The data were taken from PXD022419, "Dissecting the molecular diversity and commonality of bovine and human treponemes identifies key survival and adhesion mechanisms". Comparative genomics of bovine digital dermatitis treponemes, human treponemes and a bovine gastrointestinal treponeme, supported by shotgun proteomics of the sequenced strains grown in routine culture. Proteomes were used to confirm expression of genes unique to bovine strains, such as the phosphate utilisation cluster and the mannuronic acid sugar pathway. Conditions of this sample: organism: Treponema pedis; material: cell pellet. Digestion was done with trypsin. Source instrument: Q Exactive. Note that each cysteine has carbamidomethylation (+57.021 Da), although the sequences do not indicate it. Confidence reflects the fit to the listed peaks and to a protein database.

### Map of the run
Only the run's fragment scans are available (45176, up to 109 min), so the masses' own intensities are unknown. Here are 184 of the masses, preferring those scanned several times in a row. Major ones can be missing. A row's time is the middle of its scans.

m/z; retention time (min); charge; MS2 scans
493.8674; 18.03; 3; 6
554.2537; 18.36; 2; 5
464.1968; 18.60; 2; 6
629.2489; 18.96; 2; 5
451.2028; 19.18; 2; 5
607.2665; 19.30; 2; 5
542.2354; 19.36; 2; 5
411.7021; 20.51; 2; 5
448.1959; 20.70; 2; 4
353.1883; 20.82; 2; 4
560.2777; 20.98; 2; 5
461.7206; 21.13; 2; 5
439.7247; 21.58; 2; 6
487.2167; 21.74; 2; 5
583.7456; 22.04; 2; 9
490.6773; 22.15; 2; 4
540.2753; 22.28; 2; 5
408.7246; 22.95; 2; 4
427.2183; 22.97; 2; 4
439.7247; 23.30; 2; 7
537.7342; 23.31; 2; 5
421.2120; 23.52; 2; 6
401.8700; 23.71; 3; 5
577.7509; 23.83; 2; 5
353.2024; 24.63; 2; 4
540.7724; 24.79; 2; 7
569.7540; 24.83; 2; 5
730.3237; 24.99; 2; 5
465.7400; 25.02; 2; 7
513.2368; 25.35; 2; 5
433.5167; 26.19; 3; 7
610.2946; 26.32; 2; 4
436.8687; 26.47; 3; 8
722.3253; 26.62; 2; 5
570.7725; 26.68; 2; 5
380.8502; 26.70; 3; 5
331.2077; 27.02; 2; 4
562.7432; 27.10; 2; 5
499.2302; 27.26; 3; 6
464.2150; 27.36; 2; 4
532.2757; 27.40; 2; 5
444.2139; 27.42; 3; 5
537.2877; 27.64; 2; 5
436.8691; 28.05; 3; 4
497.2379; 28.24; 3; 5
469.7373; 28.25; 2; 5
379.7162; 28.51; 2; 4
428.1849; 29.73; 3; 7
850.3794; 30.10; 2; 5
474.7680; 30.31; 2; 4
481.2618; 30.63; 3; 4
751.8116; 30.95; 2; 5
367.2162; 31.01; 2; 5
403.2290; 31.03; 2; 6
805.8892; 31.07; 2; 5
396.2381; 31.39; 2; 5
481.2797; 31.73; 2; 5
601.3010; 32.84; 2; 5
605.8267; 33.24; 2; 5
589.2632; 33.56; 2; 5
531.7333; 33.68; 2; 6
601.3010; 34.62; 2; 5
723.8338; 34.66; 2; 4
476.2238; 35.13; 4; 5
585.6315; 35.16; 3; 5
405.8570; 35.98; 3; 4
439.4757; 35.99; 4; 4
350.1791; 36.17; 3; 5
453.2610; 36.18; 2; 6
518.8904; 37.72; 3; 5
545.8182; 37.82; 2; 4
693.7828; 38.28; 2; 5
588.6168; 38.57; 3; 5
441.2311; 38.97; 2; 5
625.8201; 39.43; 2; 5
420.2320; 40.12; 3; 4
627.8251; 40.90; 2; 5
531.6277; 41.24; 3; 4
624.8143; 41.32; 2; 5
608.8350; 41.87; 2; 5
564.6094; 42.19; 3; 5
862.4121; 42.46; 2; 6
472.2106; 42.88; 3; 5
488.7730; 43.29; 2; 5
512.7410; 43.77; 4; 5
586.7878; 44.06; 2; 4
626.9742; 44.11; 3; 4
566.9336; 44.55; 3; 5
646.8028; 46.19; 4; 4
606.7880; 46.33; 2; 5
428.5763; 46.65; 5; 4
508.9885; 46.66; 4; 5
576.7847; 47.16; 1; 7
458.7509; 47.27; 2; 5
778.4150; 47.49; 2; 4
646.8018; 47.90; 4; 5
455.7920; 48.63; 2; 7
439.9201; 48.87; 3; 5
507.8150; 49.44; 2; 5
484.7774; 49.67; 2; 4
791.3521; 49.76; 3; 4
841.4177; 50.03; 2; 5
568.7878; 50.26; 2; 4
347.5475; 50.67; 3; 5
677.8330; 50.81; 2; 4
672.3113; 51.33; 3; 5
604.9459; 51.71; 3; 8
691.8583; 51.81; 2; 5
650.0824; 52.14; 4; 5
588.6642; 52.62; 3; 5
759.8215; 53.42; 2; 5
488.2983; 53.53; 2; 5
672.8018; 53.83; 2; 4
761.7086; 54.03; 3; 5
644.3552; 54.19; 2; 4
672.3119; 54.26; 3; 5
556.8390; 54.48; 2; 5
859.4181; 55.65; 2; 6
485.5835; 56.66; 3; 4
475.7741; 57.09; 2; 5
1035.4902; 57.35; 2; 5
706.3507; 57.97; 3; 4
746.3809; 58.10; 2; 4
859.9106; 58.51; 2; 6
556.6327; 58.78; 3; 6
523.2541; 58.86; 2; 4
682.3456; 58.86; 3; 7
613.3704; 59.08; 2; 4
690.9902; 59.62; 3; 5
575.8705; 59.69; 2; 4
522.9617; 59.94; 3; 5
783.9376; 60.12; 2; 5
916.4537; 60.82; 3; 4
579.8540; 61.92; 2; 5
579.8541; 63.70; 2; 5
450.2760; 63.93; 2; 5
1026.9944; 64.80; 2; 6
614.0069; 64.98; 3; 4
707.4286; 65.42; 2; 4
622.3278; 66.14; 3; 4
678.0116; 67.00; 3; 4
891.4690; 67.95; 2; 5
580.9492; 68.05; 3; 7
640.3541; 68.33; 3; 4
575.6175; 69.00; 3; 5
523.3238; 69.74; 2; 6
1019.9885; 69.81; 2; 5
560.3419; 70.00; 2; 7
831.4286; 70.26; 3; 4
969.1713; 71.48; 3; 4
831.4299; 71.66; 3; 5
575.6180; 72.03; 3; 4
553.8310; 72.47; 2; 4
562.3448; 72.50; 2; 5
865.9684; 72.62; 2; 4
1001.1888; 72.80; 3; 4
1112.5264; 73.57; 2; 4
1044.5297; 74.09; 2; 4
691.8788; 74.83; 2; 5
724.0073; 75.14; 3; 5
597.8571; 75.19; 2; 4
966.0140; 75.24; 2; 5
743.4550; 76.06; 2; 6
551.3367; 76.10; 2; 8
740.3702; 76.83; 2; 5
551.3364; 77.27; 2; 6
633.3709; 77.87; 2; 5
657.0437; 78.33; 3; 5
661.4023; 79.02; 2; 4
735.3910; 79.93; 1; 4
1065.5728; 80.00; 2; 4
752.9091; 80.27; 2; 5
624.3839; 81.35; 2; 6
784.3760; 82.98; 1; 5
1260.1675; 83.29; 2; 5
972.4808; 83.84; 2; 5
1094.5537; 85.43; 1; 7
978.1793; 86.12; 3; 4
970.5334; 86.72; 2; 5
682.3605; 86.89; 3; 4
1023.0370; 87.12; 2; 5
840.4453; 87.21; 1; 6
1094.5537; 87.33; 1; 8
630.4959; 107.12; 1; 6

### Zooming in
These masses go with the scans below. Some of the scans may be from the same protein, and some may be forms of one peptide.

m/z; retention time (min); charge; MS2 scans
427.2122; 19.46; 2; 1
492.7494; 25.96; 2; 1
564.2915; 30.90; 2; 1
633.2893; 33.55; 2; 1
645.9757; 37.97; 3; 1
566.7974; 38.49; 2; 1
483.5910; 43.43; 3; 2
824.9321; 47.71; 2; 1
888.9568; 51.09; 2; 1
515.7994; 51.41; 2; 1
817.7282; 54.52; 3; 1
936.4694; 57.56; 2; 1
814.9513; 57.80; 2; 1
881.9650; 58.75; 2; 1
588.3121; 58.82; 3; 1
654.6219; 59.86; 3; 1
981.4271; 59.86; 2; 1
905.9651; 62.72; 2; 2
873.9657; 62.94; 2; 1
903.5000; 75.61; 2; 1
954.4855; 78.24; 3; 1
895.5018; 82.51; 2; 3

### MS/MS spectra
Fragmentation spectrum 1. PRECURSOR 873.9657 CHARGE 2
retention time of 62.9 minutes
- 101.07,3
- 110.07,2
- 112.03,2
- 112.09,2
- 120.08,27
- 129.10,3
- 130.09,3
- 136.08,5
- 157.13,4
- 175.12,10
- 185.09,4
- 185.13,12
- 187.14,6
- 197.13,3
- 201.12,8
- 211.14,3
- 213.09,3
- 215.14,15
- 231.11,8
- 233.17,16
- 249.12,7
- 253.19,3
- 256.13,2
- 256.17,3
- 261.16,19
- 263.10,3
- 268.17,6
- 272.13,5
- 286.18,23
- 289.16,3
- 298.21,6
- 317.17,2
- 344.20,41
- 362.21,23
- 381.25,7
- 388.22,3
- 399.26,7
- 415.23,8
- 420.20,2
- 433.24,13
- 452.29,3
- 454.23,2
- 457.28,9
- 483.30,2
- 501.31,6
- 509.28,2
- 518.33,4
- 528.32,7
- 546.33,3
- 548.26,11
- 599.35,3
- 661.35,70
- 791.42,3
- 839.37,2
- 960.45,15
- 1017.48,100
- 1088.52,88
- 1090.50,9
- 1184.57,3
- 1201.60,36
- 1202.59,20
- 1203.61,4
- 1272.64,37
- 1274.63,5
Candidate sequences:
* LFTLALAGSPDIGAMNR	0.99
Assigned peaks: 112.09 is immonium R-NH3; 120.08 is immonium F; 157.13 is internal-LA-CO; 175.12 is y1; 185.09 is internal-SP; 185.13 is internal-LA; 187.14 is internal-TL-CO; 197.13 is internal-TL-H2O; 213.09 is internal-PD; 215.14 is internal-TL; 231.11 is internal-FT-H2O; 233.17 is a2; 249.12 is internal-FT; 256.17 is internal-ALA; 261.16 is b2; 268.17 is internal-TLA-H2O; 272.13 is y2-NH3; 286.18 is internal-TLA; 289.16 is y2; 298.21 is internal-LAL; 344.20 is b3-H2O; 362.21 is b3; 399.26 is internal-TLAL; 420.20 is y3; 433.24 is internal-FTLA; 454.23 is internal-PDIGA; 457.28 is b4-H2O; 518.33 is a5; 528.32 is b5-H2O; 546.33 is b5; 548.26 is y5; 661.35 is y6; 960.45 is y9; 1017.48 is y10; 1088.52 is y11; 1184.57 is y12-NH3; 1201.60 is y12; 1272.64 is y13

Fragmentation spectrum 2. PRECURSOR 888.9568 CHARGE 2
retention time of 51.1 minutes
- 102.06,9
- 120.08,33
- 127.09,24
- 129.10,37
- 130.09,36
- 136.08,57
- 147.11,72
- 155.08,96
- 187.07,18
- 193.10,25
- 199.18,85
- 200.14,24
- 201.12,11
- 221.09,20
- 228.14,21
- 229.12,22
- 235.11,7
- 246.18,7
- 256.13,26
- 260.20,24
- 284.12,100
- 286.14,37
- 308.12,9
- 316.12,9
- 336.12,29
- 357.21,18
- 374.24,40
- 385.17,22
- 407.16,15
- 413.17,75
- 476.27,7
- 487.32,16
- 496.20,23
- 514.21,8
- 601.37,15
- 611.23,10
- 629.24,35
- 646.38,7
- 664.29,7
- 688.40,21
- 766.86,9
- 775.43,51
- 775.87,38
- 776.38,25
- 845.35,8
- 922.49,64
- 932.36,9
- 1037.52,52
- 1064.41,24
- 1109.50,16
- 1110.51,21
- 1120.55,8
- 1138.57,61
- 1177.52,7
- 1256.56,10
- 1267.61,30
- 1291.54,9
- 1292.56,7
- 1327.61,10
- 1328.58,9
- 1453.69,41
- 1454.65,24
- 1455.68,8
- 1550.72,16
Candidate sequences:
* LLPGEETDFSSNLNIK	0.99
Assigned peaks: 102.06 is immonium E; 120.08 is immonium F; 127.09 is internal-PG-CO; 129.10 is y1-H2O; 130.09 is y1-NH3; 147.11 is y1; 155.08 is internal-PG; 187.07 is internal-GE; 199.18 is a2; 200.14 is internal-NL-CO; 228.14 is internal-NL; 235.11 is internal-FS; 260.20 is y2; 284.12 is internal-PGE; 316.12 is internal-GEE; 357.21 is y3-NH3; 374.24 is y3; 413.17 is internal-PGEE; 487.32 is y4; 514.21 is internal-PGEET; 601.37 is y5; 629.24 is internal-PGEETD; 688.40 is y6; 766.86 is y14-H2O++; 775.43 is y7; 775.87 is y14++; 922.49 is y8; 1037.52 is y9; 1120.55 is y10-H2O; 1138.57 is y10; 1267.61 is y11; 1453.69 is y13; 1550.72 is y14

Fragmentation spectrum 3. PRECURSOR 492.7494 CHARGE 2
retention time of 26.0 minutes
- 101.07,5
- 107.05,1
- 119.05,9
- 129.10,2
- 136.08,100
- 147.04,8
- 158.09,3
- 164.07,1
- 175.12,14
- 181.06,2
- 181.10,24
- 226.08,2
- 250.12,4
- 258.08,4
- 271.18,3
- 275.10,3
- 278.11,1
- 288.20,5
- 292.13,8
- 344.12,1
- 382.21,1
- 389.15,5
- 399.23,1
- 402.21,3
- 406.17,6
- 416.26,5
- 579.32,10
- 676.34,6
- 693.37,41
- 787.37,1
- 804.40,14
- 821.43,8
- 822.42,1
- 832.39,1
Candidate sequences:
* YQNYQLR	0.99
Assigned peaks: 101.07 is immonium Q; 136.08 is immonium Y; 158.09 is y1-NH3; 175.12 is y1; 250.12 is internal-NY-CO; 271.18 is y2-NH3; 275.10 is b2-NH3; 278.11 is internal-NY; 288.20 is y2; 292.13 is b2; 389.15 is b3-NH3; 399.23 is y3-NH3; 406.17 is b3; 416.26 is y3; 579.32 is y4; 676.34 is y5-NH3; 693.37 is y5; 804.40 is y6-NH3; 821.43 is y6

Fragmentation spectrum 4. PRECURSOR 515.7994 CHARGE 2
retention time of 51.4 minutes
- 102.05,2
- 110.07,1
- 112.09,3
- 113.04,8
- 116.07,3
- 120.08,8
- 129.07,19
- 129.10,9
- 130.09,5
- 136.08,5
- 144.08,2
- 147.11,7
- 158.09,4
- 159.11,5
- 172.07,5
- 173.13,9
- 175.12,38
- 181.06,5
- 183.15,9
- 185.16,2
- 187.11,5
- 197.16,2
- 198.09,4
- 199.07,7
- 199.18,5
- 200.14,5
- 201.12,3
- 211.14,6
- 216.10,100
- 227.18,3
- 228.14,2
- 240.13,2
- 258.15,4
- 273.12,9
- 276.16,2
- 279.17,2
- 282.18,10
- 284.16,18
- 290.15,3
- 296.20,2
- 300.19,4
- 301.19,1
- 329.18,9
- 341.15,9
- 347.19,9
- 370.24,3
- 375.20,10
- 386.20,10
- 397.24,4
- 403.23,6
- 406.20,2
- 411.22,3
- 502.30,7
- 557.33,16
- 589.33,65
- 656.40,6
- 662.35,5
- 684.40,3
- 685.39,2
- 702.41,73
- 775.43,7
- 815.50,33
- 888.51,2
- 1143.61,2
Candidate sequences:
* TNILSVLDR	0.99
Assigned peaks: 112.09 is immonium R-NH3; 158.09 is y1-NH3; 159.11 is internal-SV-CO; 173.13 is internal-LS-CO; 175.12 is y1; 187.11 is internal-SV; 198.09 is b2-H2O; 199.07 is b2-NH3; 199.18 is internal-IL-CO; 200.14 is internal-NI-CO; 201.12 is internal-LS; 216.10 is b2; 227.18 is internal-IL; 228.14 is internal-NI; 273.12 is y2-NH3; 282.18 is internal-LSV-H2O; 290.15 is y2; 300.19 is internal-LSV; 329.18 is b3; 386.20 is y3-NH3; 403.23 is y3; 502.30 is y4; 589.33 is y5; 684.40 is y6-H2O; 685.39 is y6-NH3; 702.41 is y6; 815.50 is y7
Further peaks fit a co-eluting peptide: KQIYELIVPIAEK [z=3] - 147.11 is y1; 276.16 is y2; 347.19 is y3; 370.24 is b3; 557.33 is y5; 656.40 is y6; 662.35 is b5; 888.51 is b7

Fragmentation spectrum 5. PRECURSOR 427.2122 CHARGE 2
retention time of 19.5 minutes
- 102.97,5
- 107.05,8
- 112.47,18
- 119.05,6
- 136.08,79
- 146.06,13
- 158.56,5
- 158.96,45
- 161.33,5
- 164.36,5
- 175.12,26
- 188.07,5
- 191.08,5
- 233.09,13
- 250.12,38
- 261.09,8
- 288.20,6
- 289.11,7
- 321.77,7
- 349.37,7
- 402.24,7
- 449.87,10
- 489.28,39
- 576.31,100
Candidate sequences:
* NYSSNIR	0.99
Assigned peaks: 136.08 is immonium Y; 175.12 is y1; 250.12 is a2; 261.09 is b2-NH3; 288.20 is y2; 289.11 is internal-SSN; 402.24 is y3; 489.28 is y4; 576.31 is y5

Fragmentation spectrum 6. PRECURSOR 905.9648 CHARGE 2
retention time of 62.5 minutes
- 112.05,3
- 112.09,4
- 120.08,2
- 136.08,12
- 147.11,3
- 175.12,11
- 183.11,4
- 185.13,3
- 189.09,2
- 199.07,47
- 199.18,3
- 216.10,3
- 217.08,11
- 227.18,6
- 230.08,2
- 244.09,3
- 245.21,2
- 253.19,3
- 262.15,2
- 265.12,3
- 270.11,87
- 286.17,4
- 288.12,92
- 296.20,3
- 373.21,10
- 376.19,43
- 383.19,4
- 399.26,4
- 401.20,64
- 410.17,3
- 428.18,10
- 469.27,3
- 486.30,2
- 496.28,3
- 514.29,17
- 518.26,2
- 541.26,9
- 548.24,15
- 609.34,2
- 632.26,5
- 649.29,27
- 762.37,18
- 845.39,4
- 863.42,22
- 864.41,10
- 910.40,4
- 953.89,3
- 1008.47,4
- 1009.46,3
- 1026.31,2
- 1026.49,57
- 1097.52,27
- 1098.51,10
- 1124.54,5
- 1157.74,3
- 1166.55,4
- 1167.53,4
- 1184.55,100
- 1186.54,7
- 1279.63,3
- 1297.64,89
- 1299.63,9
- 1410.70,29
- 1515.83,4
Candidate sequences:
* DTALILSAYTITGDNSR	0.99
Assigned peaks: 112.09 is immonium R-NH3; 136.08 is immonium Y; 175.12 is y1; 185.13 is internal-AL; 189.09 is a2; 199.07 is b2-H2O; 199.18 is internal-LI-CO; 217.08 is b2; 227.18 is internal-LI; 262.15 is y2; 265.12 is internal-YT; 270.11 is b3-H2O; 286.17 is internal-TAL; 288.12 is b3; 373.21 is a4; 376.19 is y3; 383.19 is b4-H2O; 401.20 is b4; 496.28 is b5-H2O; 514.29 is b5; 548.24 is y5; 632.26 is y6-NH3; 649.29 is y6; 762.37 is y7; 863.42 is y8; 1008.47 is y9-H2O; 1009.46 is y9-NH3; 1026.49 is y9; 1097.52 is y10; 1166.55 is y11-H2O; 1167.53 is y11-NH3; 1184.55 is y11; 1279.63 is y12-H2O; 1297.64 is y12

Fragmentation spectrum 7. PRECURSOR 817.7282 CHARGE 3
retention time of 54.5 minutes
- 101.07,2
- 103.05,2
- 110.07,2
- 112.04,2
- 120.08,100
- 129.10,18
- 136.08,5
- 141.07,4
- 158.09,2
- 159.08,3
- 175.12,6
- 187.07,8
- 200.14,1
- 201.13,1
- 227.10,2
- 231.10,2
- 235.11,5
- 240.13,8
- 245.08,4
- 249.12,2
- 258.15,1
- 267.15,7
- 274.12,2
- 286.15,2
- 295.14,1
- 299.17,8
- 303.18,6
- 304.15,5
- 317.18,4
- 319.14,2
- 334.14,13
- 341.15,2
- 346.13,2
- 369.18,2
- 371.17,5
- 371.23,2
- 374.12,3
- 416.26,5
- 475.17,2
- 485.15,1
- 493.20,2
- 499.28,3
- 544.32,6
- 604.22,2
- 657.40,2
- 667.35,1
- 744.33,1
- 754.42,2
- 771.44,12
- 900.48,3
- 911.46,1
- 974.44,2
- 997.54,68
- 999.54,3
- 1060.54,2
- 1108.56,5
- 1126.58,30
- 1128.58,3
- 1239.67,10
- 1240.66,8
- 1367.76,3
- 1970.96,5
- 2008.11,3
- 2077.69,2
Candidate sequences:
* ADFFTEDEEKIEPENLQLGAR	0.99
Assigned peaks: 101.07 is immonium Q; 120.08 is immonium F; 158.09 is y1-NH3; 159.08 is a2; 175.12 is y1; 187.07 is b2; 227.10 is internal-EP; 231.10 is internal-TE; 240.13 is internal-EK-H2O; 245.08 is internal-ED; 249.12 is internal-FT; 258.15 is internal-EK; 267.15 is internal-FF-CO; 286.15 is y3-NH3; 295.14 is internal-FF; 299.17 is internal-QLG; 303.18 is y3; 334.14 is b3; 341.15 is internal-PEN; 346.13 is internal-TED; 371.23 is internal-EKI; 374.12 is internal-EDE; 416.26 is y4; 475.17 is internal-TEDE; 499.28 is y9++; 544.32 is y5; 657.40 is y6; 754.42 is y7-NH3; 771.44 is y7; 900.48 is y8; 997.54 is y9; 1126.58 is y10; 1239.67 is y11; 1367.76 is y12; 1970.96 is y17

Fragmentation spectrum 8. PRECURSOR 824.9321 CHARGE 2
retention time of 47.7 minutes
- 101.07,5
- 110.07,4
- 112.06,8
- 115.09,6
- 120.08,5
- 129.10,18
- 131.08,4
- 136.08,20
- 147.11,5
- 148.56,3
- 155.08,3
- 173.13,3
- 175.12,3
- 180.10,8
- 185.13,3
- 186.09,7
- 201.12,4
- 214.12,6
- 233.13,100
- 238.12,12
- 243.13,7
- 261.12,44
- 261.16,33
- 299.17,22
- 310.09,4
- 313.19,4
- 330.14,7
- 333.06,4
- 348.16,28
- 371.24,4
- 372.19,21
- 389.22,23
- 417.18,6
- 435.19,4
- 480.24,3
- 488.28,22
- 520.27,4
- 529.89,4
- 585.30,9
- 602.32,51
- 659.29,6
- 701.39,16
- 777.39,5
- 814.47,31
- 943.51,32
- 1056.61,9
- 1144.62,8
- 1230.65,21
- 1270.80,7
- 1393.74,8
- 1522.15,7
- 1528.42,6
Candidate sequences:
* GTPYSSLELVNVQGGK	0.99
Assigned peaks: 101.07 is immonium Q; 129.10 is y1-H2O; 131.08 is a2; 136.08 is immonium Y; 147.11 is y1; 173.13 is internal-SL-CO; 186.09 is internal-QG; 201.12 is internal-SL; 214.12 is internal-VN; 233.13 is internal-PY-CO; 238.12 is b3-H2O; 243.13 is internal-LE; 261.12 is internal-PY; 261.16 is y3; 313.19 is internal-VNV; 330.14 is internal-PYS-H2O; 348.16 is internal-PYS; 372.19 is y4-NH3; 389.22 is y4; 435.19 is internal-PYSS; 488.28 is y5; 585.30 is y6-NH3; 602.32 is y6; 701.39 is y7; 814.47 is y8; 943.51 is y9; 1056.61 is y10; 1230.65 is y12; 1393.74 is y13

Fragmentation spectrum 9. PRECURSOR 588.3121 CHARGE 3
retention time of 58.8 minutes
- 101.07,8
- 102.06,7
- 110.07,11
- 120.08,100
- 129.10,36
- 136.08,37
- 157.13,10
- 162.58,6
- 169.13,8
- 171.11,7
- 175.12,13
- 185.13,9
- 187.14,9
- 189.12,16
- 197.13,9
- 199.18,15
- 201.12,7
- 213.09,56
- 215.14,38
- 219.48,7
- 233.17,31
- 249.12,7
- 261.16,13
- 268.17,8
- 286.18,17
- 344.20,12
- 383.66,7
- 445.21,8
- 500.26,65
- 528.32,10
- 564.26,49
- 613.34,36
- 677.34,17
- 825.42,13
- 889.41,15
Against scan 1, this peptide measures about 16.00 Da heavier. Shared peaks include that scan's b2 and y1. Moved by the same mass: scan 1's y5 to 564.26, y6 to 677.34.
Candidate sequences:
* LFTLALAGSPDIGAM(+15.99)NR	0.90
Assigned peaks: 120.08 is immonium F; 175.12 is y1; 233.17 is a2; 261.16 is b2; 268.17 is internal-TLA-H2O; 286.18 is internal-TLA; 344.20 is b3-H2O; 445.21 is y8++; 500.26 is y5-CH4SO; 528.32 is b5-H2O; 564.26 is y5; 677.34 is y6; 825.42 is y16++

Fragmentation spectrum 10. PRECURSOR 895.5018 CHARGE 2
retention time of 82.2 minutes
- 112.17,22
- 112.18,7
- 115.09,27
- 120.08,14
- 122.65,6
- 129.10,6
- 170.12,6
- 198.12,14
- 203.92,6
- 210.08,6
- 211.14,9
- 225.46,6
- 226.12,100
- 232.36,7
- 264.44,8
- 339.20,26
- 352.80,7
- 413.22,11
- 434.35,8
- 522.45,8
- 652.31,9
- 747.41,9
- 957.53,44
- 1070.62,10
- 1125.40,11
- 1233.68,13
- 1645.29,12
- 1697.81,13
Candidate sequences:
* AFPQIYLPLMAVLDAK	0.90
Assigned peaks: 120.08 is immonium F; 129.10 is y1-H2O; 339.20 is internal-PQI; 413.22 is internal-PLMA; 747.41 is y7; 957.53 is y9; 1070.62 is y10; 1233.68 is y11

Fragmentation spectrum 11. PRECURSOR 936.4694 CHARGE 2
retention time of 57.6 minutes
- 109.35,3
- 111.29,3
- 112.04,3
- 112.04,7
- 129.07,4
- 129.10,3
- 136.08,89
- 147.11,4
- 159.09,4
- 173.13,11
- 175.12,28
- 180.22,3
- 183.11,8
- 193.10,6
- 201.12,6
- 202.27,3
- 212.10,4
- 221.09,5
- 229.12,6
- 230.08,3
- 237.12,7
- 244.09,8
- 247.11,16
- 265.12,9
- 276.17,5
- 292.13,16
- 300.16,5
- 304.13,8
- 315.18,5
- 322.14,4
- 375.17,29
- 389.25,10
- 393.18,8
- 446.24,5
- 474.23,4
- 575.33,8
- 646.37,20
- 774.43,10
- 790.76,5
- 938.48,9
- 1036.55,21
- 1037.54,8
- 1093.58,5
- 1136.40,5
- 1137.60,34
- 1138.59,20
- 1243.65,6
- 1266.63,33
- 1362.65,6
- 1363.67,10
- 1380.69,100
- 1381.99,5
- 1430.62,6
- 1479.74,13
Candidate sequences:
* AGYTVNETVYQAWLTR	0.99
Assigned peaks: 129.07 is b2; 136.08 is immonium Y; 159.09 is immonium W; 173.13 is internal-TV-CO; 175.12 is y1; 183.11 is internal-TV-H2O; 193.10 is internal-GY-CO; 201.12 is internal-TV; 221.09 is internal-GY; 237.12 is internal-YT-CO; 244.09 is internal-NE; 247.11 is internal-YT-H2O; 265.12 is internal-YT; 276.17 is y2; 292.13 is b3; 304.13 is internal-GYT-H2O; 322.14 is internal-GYT; 375.17 is b4-H2O; 389.25 is y3; 393.18 is b4; 474.23 is b5-H2O; 575.33 is y4; 646.37 is y5; 774.43 is y6; 1036.55 is y8; 1137.60 is y9; 1363.67 is y11-NH3; 1380.69 is y11

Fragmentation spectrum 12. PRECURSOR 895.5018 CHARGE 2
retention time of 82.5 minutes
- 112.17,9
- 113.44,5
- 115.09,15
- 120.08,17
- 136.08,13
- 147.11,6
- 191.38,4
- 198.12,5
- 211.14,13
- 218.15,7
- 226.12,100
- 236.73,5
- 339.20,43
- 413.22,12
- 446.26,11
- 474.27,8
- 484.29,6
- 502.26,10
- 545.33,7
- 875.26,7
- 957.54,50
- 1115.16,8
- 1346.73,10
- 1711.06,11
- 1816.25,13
Candidate sequences:
* AFPQIYLPLMAVLDAK	0.90
Assigned peaks: 120.08 is immonium F; 136.08 is immonium Y; 147.11 is y1; 218.15 is y2; 339.20 is internal-PQI; 413.22 is internal-PLMA; 446.26 is y4; 502.26 is internal-PQIY; 545.33 is y5; 957.54 is y9

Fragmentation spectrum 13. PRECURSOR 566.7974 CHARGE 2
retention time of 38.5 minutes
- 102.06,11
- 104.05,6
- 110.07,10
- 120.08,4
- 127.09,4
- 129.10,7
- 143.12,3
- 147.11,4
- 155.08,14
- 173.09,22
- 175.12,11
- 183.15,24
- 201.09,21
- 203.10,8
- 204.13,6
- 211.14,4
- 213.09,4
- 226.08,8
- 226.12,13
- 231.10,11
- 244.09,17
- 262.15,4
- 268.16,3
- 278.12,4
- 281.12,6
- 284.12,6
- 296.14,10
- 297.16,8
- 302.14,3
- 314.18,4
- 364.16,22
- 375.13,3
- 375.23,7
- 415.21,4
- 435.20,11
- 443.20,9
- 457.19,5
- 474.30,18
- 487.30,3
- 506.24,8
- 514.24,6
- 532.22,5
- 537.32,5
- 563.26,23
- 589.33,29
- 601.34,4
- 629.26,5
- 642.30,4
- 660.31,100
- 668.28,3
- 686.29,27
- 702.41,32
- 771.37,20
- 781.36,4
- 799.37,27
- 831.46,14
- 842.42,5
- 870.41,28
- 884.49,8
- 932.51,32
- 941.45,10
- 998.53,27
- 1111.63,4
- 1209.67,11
Candidate sequences:
* AETEIDVLSR	0.99
Assigned peaks: 102.06 is immonium E; 173.09 is a2; 175.12 is y1; 201.09 is b2; 262.15 is y2; 284.12 is b3-H2O; 302.14 is b3; 375.23 is y3; 474.30 is y4; 589.33 is y5; 702.41 is y6; 831.46 is y7; 932.51 is y8
Further peaks fit a co-eluting peptide: ASHFADGIAAVPGAACGK [z=3] - 147.11 is y1; 204.13 is y2; 296.14 is b3; 364.16 is y3; 435.20 is y4; 443.20 is b4; 506.24 is y5; 514.24 is b5; 563.26 is y6; 660.31 is y7; 686.29 is b7; 799.37 is b8; 870.41 is b9; 941.45 is b10

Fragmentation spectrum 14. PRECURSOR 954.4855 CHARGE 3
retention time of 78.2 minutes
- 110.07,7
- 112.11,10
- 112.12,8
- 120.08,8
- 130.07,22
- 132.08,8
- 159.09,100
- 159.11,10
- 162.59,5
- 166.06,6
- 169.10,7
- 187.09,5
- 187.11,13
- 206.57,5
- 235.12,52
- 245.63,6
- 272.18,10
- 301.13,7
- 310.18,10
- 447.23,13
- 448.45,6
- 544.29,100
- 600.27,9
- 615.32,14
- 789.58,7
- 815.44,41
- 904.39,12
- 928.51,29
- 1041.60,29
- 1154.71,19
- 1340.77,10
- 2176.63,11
Candidate sequences:
* VSSSDEWLSTQETAWLLLSLAPHYK	0.90
Assigned peaks: 110.07 is immonium H; 159.09 is immonium W; 159.11 is a2; 169.10 is b2-H2O; 187.11 is b2; 235.12 is internal-PH; 301.13 is internal-HY; 310.18 is y2; 447.23 is y3; 544.29 is y4; 615.32 is y5; 815.44 is y7; 928.51 is y8; 1041.60 is y9; 1154.71 is y10; 1340.77 is y11

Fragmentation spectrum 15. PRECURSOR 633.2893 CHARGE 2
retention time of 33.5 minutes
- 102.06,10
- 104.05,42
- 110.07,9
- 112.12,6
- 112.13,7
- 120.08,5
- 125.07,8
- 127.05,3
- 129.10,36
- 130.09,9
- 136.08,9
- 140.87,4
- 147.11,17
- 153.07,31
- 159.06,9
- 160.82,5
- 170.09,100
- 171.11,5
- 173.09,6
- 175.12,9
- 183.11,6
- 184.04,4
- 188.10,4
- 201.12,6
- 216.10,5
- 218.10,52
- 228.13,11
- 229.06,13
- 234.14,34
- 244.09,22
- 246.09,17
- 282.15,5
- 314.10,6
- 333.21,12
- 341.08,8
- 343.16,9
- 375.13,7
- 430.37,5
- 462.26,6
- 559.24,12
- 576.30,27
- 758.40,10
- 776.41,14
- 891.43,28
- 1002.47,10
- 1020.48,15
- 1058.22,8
Candidate sequences:
* NMEDSLNEVSK	0.99
Assigned peaks: 102.06 is immonium E; 104.05 is immonium M; 129.10 is y1-H2O; 130.09 is y1-NH3; 147.11 is y1; 183.11 is internal-SL-H2O; 201.12 is internal-SL; 216.10 is internal-NE-CO; 218.10 is a2; 228.13 is internal-LN; 229.06 is b2-NH3; 234.14 is y2; 244.09 is internal-NE; 246.09 is b2; 333.21 is y3; 343.16 is internal-NEV; 375.13 is b3; 462.26 is y4; 576.30 is y5; 758.40 is y7-H2O; 776.41 is y7; 891.43 is y8; 1002.47 is y9-H2O; 1020.48 is y9

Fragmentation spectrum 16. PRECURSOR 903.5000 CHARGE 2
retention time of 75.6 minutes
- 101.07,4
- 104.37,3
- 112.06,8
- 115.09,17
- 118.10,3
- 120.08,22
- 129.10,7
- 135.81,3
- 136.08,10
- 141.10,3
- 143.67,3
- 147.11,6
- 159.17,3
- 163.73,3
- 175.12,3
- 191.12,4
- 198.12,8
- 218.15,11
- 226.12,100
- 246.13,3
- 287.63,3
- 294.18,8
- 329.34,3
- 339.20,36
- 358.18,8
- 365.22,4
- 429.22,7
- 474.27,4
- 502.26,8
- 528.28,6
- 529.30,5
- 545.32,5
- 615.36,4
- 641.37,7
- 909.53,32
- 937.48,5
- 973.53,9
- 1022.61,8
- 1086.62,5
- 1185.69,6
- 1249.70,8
Against scan 10, the neutral mass is about 16.00 Da heavier. Shifted by that mass: that scan's y9 to 973.53, y10 to 1086.62, y11 to 1249.70.
Candidate sequences:
* AFPQIYLPLM(+15.99)AVLDAK	0.90
Assigned peaks: 101.07 is immonium Q; 120.08 is immonium F; 129.10 is y1-H2O; 136.08 is immonium Y; 147.11 is y1; 191.12 is a2; 218.15 is y2; 545.32 is y5; 973.53 is y9; 1086.62 is y10; 1185.69 is y11-CH4SO; 1249.70 is y11

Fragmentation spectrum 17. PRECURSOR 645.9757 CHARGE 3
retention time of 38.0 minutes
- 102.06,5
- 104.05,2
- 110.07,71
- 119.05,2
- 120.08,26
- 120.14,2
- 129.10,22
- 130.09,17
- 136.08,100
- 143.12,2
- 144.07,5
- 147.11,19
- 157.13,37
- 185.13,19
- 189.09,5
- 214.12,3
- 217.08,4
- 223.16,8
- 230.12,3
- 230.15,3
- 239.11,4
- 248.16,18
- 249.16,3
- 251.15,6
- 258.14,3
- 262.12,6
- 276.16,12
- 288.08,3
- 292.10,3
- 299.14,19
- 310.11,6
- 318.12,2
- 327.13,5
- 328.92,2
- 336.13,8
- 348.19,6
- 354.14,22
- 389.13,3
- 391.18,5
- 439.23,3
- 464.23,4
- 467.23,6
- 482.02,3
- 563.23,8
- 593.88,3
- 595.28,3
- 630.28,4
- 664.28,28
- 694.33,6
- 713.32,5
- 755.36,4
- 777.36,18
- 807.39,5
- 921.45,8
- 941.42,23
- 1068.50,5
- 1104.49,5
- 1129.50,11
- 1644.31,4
Candidate sequences:
* DTHIYTHFNLTESETK	0.99
Assigned peaks: 102.06 is immonium E; 110.07 is immonium H; 120.08 is immonium F; 129.10 is y1-H2O; 130.09 is y1-NH3; 136.08 is immonium Y; 147.11 is y1; 189.09 is a2; 217.08 is b2; 223.16 is internal-HI-CO; 230.15 is y2-H2O; 239.11 is internal-TH; 248.16 is y2; 251.15 is internal-HI; 262.12 is internal-FN; 336.13 is b3-H2O; 354.14 is b3; 439.23 is a4; 464.23 is y4; 467.23 is b4; 630.28 is b5; 694.33 is y6; 713.32 is b6-H2O; 807.39 is y7; 921.45 is y8; 1129.50 is b9

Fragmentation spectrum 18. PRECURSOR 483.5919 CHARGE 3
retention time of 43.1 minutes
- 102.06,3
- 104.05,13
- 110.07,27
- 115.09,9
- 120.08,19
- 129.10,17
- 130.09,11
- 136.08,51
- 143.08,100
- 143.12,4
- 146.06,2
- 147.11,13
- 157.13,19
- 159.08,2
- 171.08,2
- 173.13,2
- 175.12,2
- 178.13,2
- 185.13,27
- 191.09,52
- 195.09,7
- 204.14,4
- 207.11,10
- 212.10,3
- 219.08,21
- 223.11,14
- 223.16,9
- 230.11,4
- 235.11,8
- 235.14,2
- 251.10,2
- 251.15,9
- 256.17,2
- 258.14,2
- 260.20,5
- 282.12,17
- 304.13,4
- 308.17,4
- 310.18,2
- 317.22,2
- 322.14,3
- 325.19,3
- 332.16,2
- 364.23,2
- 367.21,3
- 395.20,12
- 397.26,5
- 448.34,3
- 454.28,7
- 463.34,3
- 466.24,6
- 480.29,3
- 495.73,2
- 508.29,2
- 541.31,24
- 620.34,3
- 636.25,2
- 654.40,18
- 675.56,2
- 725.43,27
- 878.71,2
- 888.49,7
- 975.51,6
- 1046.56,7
Candidate sequences:
* SMLAASYALSGHIK	0.99
Assigned peaks: 104.05 is immonium M; 110.07 is immonium H; 115.09 is internal-AA-CO; 129.10 is y1-H2O; 130.09 is y1-NH3; 136.08 is immonium Y; 143.08 is internal-AA; 147.11 is y1; 157.13 is internal-LA-CO; 159.08 is internal-AS; 185.13 is internal-LA; 191.09 is a2; 195.09 is internal-GH; 207.11 is internal-YA-CO; 212.10 is internal-AAS-H2O; 219.08 is b2; 223.11 is internal-SY-CO; 223.16 is internal-HI-CO; 230.11 is internal-AAS; 235.11 is internal-YA; 251.10 is internal-SY; 251.15 is internal-HI; 256.17 is internal-LAA; 258.14 is internal-LSG; 260.20 is y2; 282.12 is internal-SGH; 304.13 is internal-ASY-H2O; 308.17 is internal-GHI; 322.14 is internal-ASY; 332.16 is b3; 395.20 is internal-LSGH; 397.26 is y3; 454.28 is y4; 541.31 is y5; 654.40 is y6; 725.43 is y7; 888.49 is y8; 1046.56 is y10

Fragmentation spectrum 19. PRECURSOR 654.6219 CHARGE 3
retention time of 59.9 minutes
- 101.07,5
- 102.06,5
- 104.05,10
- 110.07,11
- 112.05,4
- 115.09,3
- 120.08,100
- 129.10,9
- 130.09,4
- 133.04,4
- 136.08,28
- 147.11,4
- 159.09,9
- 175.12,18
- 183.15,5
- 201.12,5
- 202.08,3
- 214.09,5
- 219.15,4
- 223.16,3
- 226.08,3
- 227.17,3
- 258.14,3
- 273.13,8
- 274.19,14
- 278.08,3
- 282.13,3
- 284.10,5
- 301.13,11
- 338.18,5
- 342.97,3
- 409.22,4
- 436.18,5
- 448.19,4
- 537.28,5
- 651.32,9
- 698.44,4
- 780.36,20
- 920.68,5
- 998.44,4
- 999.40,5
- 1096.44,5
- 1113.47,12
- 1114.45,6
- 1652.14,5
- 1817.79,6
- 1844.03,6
Candidate sequences:
* NWSSNFIDSMENQAYR	0.99
Assigned peaks: 101.07 is immonium Q; 102.06 is immonium E; 104.05 is immonium M; 120.08 is immonium F; 136.08 is immonium Y; 159.09 is immonium W; 175.12 is y1; 202.08 is internal-SN; 273.13 is a2; 284.10 is b2-NH3; 301.13 is b2; 338.18 is y2; 409.22 is y3; 436.18 is internal-SSNF; 537.28 is y4; 651.32 is y5; 780.36 is y6; 998.44 is y8; 1096.44 is y9-NH3; 1113.47 is y9

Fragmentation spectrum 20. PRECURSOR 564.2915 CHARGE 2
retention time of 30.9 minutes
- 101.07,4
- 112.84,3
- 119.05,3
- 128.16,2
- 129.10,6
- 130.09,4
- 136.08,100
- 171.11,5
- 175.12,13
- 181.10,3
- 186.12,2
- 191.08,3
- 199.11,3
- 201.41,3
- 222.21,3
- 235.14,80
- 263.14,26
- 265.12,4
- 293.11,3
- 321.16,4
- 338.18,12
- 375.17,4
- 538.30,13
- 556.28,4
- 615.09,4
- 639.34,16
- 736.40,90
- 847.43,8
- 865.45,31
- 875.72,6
Candidate sequences:
* VYEPTTVYR	0.99
Assigned peaks: 136.08 is immonium Y; 171.11 is internal-PT-CO; 175.12 is y1; 181.10 is internal-PT-H2O; 199.11 is internal-PT; 235.14 is a2; 263.14 is b2; 265.12 is internal-YE-CO; 293.11 is internal-YE; 321.16 is y2-NH3; 338.18 is y2; 538.30 is y4; 639.34 is y5; 736.40 is y6; 847.43 is y7-H2O; 865.45 is y7

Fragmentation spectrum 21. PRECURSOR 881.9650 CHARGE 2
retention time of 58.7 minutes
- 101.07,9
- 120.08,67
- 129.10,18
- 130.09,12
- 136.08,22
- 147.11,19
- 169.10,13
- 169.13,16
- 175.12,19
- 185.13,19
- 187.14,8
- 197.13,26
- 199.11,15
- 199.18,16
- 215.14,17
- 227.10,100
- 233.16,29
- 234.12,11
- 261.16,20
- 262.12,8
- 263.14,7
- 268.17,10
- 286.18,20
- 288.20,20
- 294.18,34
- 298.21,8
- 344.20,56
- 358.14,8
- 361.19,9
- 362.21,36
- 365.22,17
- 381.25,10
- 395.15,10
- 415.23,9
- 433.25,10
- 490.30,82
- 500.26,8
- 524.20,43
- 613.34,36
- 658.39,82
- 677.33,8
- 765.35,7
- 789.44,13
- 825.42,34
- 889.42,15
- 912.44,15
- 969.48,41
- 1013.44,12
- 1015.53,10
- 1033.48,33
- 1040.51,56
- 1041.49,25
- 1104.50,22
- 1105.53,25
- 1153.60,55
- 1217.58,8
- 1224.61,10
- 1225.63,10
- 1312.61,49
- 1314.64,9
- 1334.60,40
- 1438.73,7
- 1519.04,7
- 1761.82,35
Same neutral mass as scan 9, at another charge and at about the same time. The peaks in common include that scan's b2, y1, y6 and y16++.
Candidate sequences:
* LFTLALAGSPDIGAM(+15.99)NR	0.98
Assigned peaks: 120.08 is immonium F; 175.12 is y1; 233.16 is a2; 261.16 is b2; 268.17 is internal-TLA-H2O; 286.18 is internal-TLA; 298.21 is internal-LAL; 344.20 is b3-H2O; 362.21 is b3; 433.25 is internal-FTLA; 500.26 is y5-CH4SO; 613.34 is y6-CH4SO; 677.33 is y6; 825.42 is y16++; 889.42 is y8; 1033.48 is y10; 1040.51 is y11-CH4SO; 1104.50 is y11; 1153.60 is y12-CH4SO; 1217.58 is y12

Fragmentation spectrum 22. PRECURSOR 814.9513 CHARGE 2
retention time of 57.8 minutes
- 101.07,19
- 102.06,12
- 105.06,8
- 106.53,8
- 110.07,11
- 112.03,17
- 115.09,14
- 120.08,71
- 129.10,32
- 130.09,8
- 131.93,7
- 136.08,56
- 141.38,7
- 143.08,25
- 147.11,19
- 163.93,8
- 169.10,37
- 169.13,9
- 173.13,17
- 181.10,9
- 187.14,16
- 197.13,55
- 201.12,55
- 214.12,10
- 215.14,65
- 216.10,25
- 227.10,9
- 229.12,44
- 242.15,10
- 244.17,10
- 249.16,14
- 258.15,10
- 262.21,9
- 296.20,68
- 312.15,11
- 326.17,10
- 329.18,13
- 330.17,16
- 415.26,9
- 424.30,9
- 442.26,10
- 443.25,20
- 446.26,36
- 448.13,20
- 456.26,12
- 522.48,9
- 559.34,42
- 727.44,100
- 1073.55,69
Candidate sequences:
* LTVEISQMPALGLEK	0.99
Assigned peaks: 101.07 is immonium Q; 102.06 is immonium E; 129.10 is y1-H2O; 130.09 is y1-NH3; 147.11 is y1; 169.10 is internal-PA; 173.13 is internal-TV-CO; 187.14 is a2; 197.13 is b2-H2O; 201.12 is internal-TV; 215.14 is b2; 216.10 is internal-SQ; 229.12 is internal-VE; 242.15 is internal-ALG; 258.15 is y2-H2O; 296.20 is b3-H2O; 329.18 is internal-ISQ; 330.17 is internal-TVE; 443.25 is b4; 446.26 is y4; 559.34 is y5; 727.44 is y7; 1073.55 is y10

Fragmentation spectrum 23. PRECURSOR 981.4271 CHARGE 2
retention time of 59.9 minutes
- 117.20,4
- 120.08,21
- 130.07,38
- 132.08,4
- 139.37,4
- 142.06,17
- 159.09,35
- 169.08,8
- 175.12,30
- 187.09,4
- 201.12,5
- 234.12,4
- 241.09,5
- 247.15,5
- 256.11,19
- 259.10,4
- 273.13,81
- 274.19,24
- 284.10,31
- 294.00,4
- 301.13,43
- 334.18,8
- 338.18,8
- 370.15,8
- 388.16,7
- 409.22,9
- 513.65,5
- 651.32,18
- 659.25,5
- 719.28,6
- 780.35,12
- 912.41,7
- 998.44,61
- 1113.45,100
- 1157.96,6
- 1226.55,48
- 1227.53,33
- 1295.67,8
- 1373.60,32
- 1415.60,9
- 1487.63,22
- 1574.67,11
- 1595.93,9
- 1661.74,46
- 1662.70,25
The same neutral mass as scan 19, in a different charge state and at about the same time. Recurring here: that scan's b2, y1, y2, y3, y5, y8 and y9.
Candidate sequences:
* NWSSNFIDSMENQAYR	0.99
Assigned peaks: 120.08 is immonium F; 159.09 is immonium W; 175.12 is y1; 273.13 is a2; 284.10 is b2-NH3; 301.13 is b2; 338.18 is y2; 370.15 is b3-H2O; 388.16 is b3; 409.22 is y3; 651.32 is y5; 719.28 is b6-NH3; 998.44 is y8; 1113.45 is y9; 1226.55 is y10; 1373.60 is y11; 1661.74 is y14

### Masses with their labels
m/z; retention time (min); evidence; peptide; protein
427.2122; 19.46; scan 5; NYSSNIR; Alpha-2-macroglobulin domain-containing protein (S6A540)
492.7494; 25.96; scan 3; YQNYQLR; Alpha-2-macroglobulin domain-containing protein (S6A540)
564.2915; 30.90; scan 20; VYEPTTVYR; Alpha-2-macroglobulin domain-containing protein (S6A540)
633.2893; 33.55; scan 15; NMEDSLNEVSK; Alpha-2-macroglobulin domain-containing protein (S6A540)
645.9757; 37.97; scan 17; DTHIYTHFNLTESETK; Alpha-2-macroglobulin domain-containing protein (S6A540)
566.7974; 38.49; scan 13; AETEIDVLSR; Alpha-2-macroglobulin domain-containing protein (S6A540)
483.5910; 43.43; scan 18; SMLAASYALSGHIK; Alpha-2-macroglobulin domain-containing protein (S6A540)
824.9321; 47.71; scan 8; GTPYSSLELVNVQGGK; Alpha-2-macroglobulin domain-containing protein (S6A540)
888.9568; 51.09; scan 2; LLPGEETDFSSNLNIK; Alpha-2-macroglobulin domain-containing protein (S6A540)
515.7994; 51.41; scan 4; TNILSVLDR; Alpha-2-macroglobulin domain-containing protein (S6A540)
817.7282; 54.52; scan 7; ADFFTEDEEKIEPENLQLGAR; Alpha-2-macroglobulin domain-containing protein (S6A540)
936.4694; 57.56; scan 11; AGYTVNETVYQAWLTR; Alpha-2-macroglobulin domain-containing protein (S6A540)
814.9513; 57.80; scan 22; LTVEISQMPALGLEK; Alpha-2-macroglobulin domain-containing protein (S6A540)
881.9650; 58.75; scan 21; LFTLALAGSPDIGAM(+15.99)NR; Alpha-2-macroglobulin domain-containing protein (S6A540)
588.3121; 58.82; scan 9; LFTLALAGSPDIGAM(+15.99)NR; Alpha-2-macroglobulin domain-containing protein (S6A540)
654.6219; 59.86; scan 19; NWSSNFIDSMENQAYR; Alpha-2-macroglobulin domain-containing protein (S6A540)
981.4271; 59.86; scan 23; NWSSNFIDSMENQAYR; Alpha-2-macroglobulin domain-containing protein (S6A540)
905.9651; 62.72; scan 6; DTALILSAYTITGDNSR; Alpha-2-macroglobulin domain-containing protein (S6A540)
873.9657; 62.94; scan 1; LFTLALAGSPDIGAMNR; Alpha-2-macroglobulin domain-containing protein (S6A540)
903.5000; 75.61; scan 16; AFPQIYLPLM(+15.99)AVLDAK; Alpha-2-macroglobulin domain-containing protein (S6A540)
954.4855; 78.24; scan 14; VSSSDEWLSTQETAWLLLSLAPHYK; Alpha-2-macroglobulin domain-containing protein (S6A540)
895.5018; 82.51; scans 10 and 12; AFPQIYLPLMAVLDAK; Alpha-2-macroglobulin domain-containing protein (S6A540)

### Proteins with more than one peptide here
- Scans 1, 2, 3, 4, 5, 6, 7, 8, 9, 10, 11, 12, 13, 14, 15, 16, 17, 18, 19, 20, 21, 22 and 23: 18 peptides of Alpha-2-macroglobulin domain-containing protein (TPE_2584, S6A540, Treponema pedis). These scans cover residues 1341-1366, 1383-1397, 1417-1432, 1439-1454, 1485-1500, 1507-1539, 1542-1566, 1575-1583, 1588-1611, 1622-1646, 1707-1743 and 1812-1827 of its 1869 residues.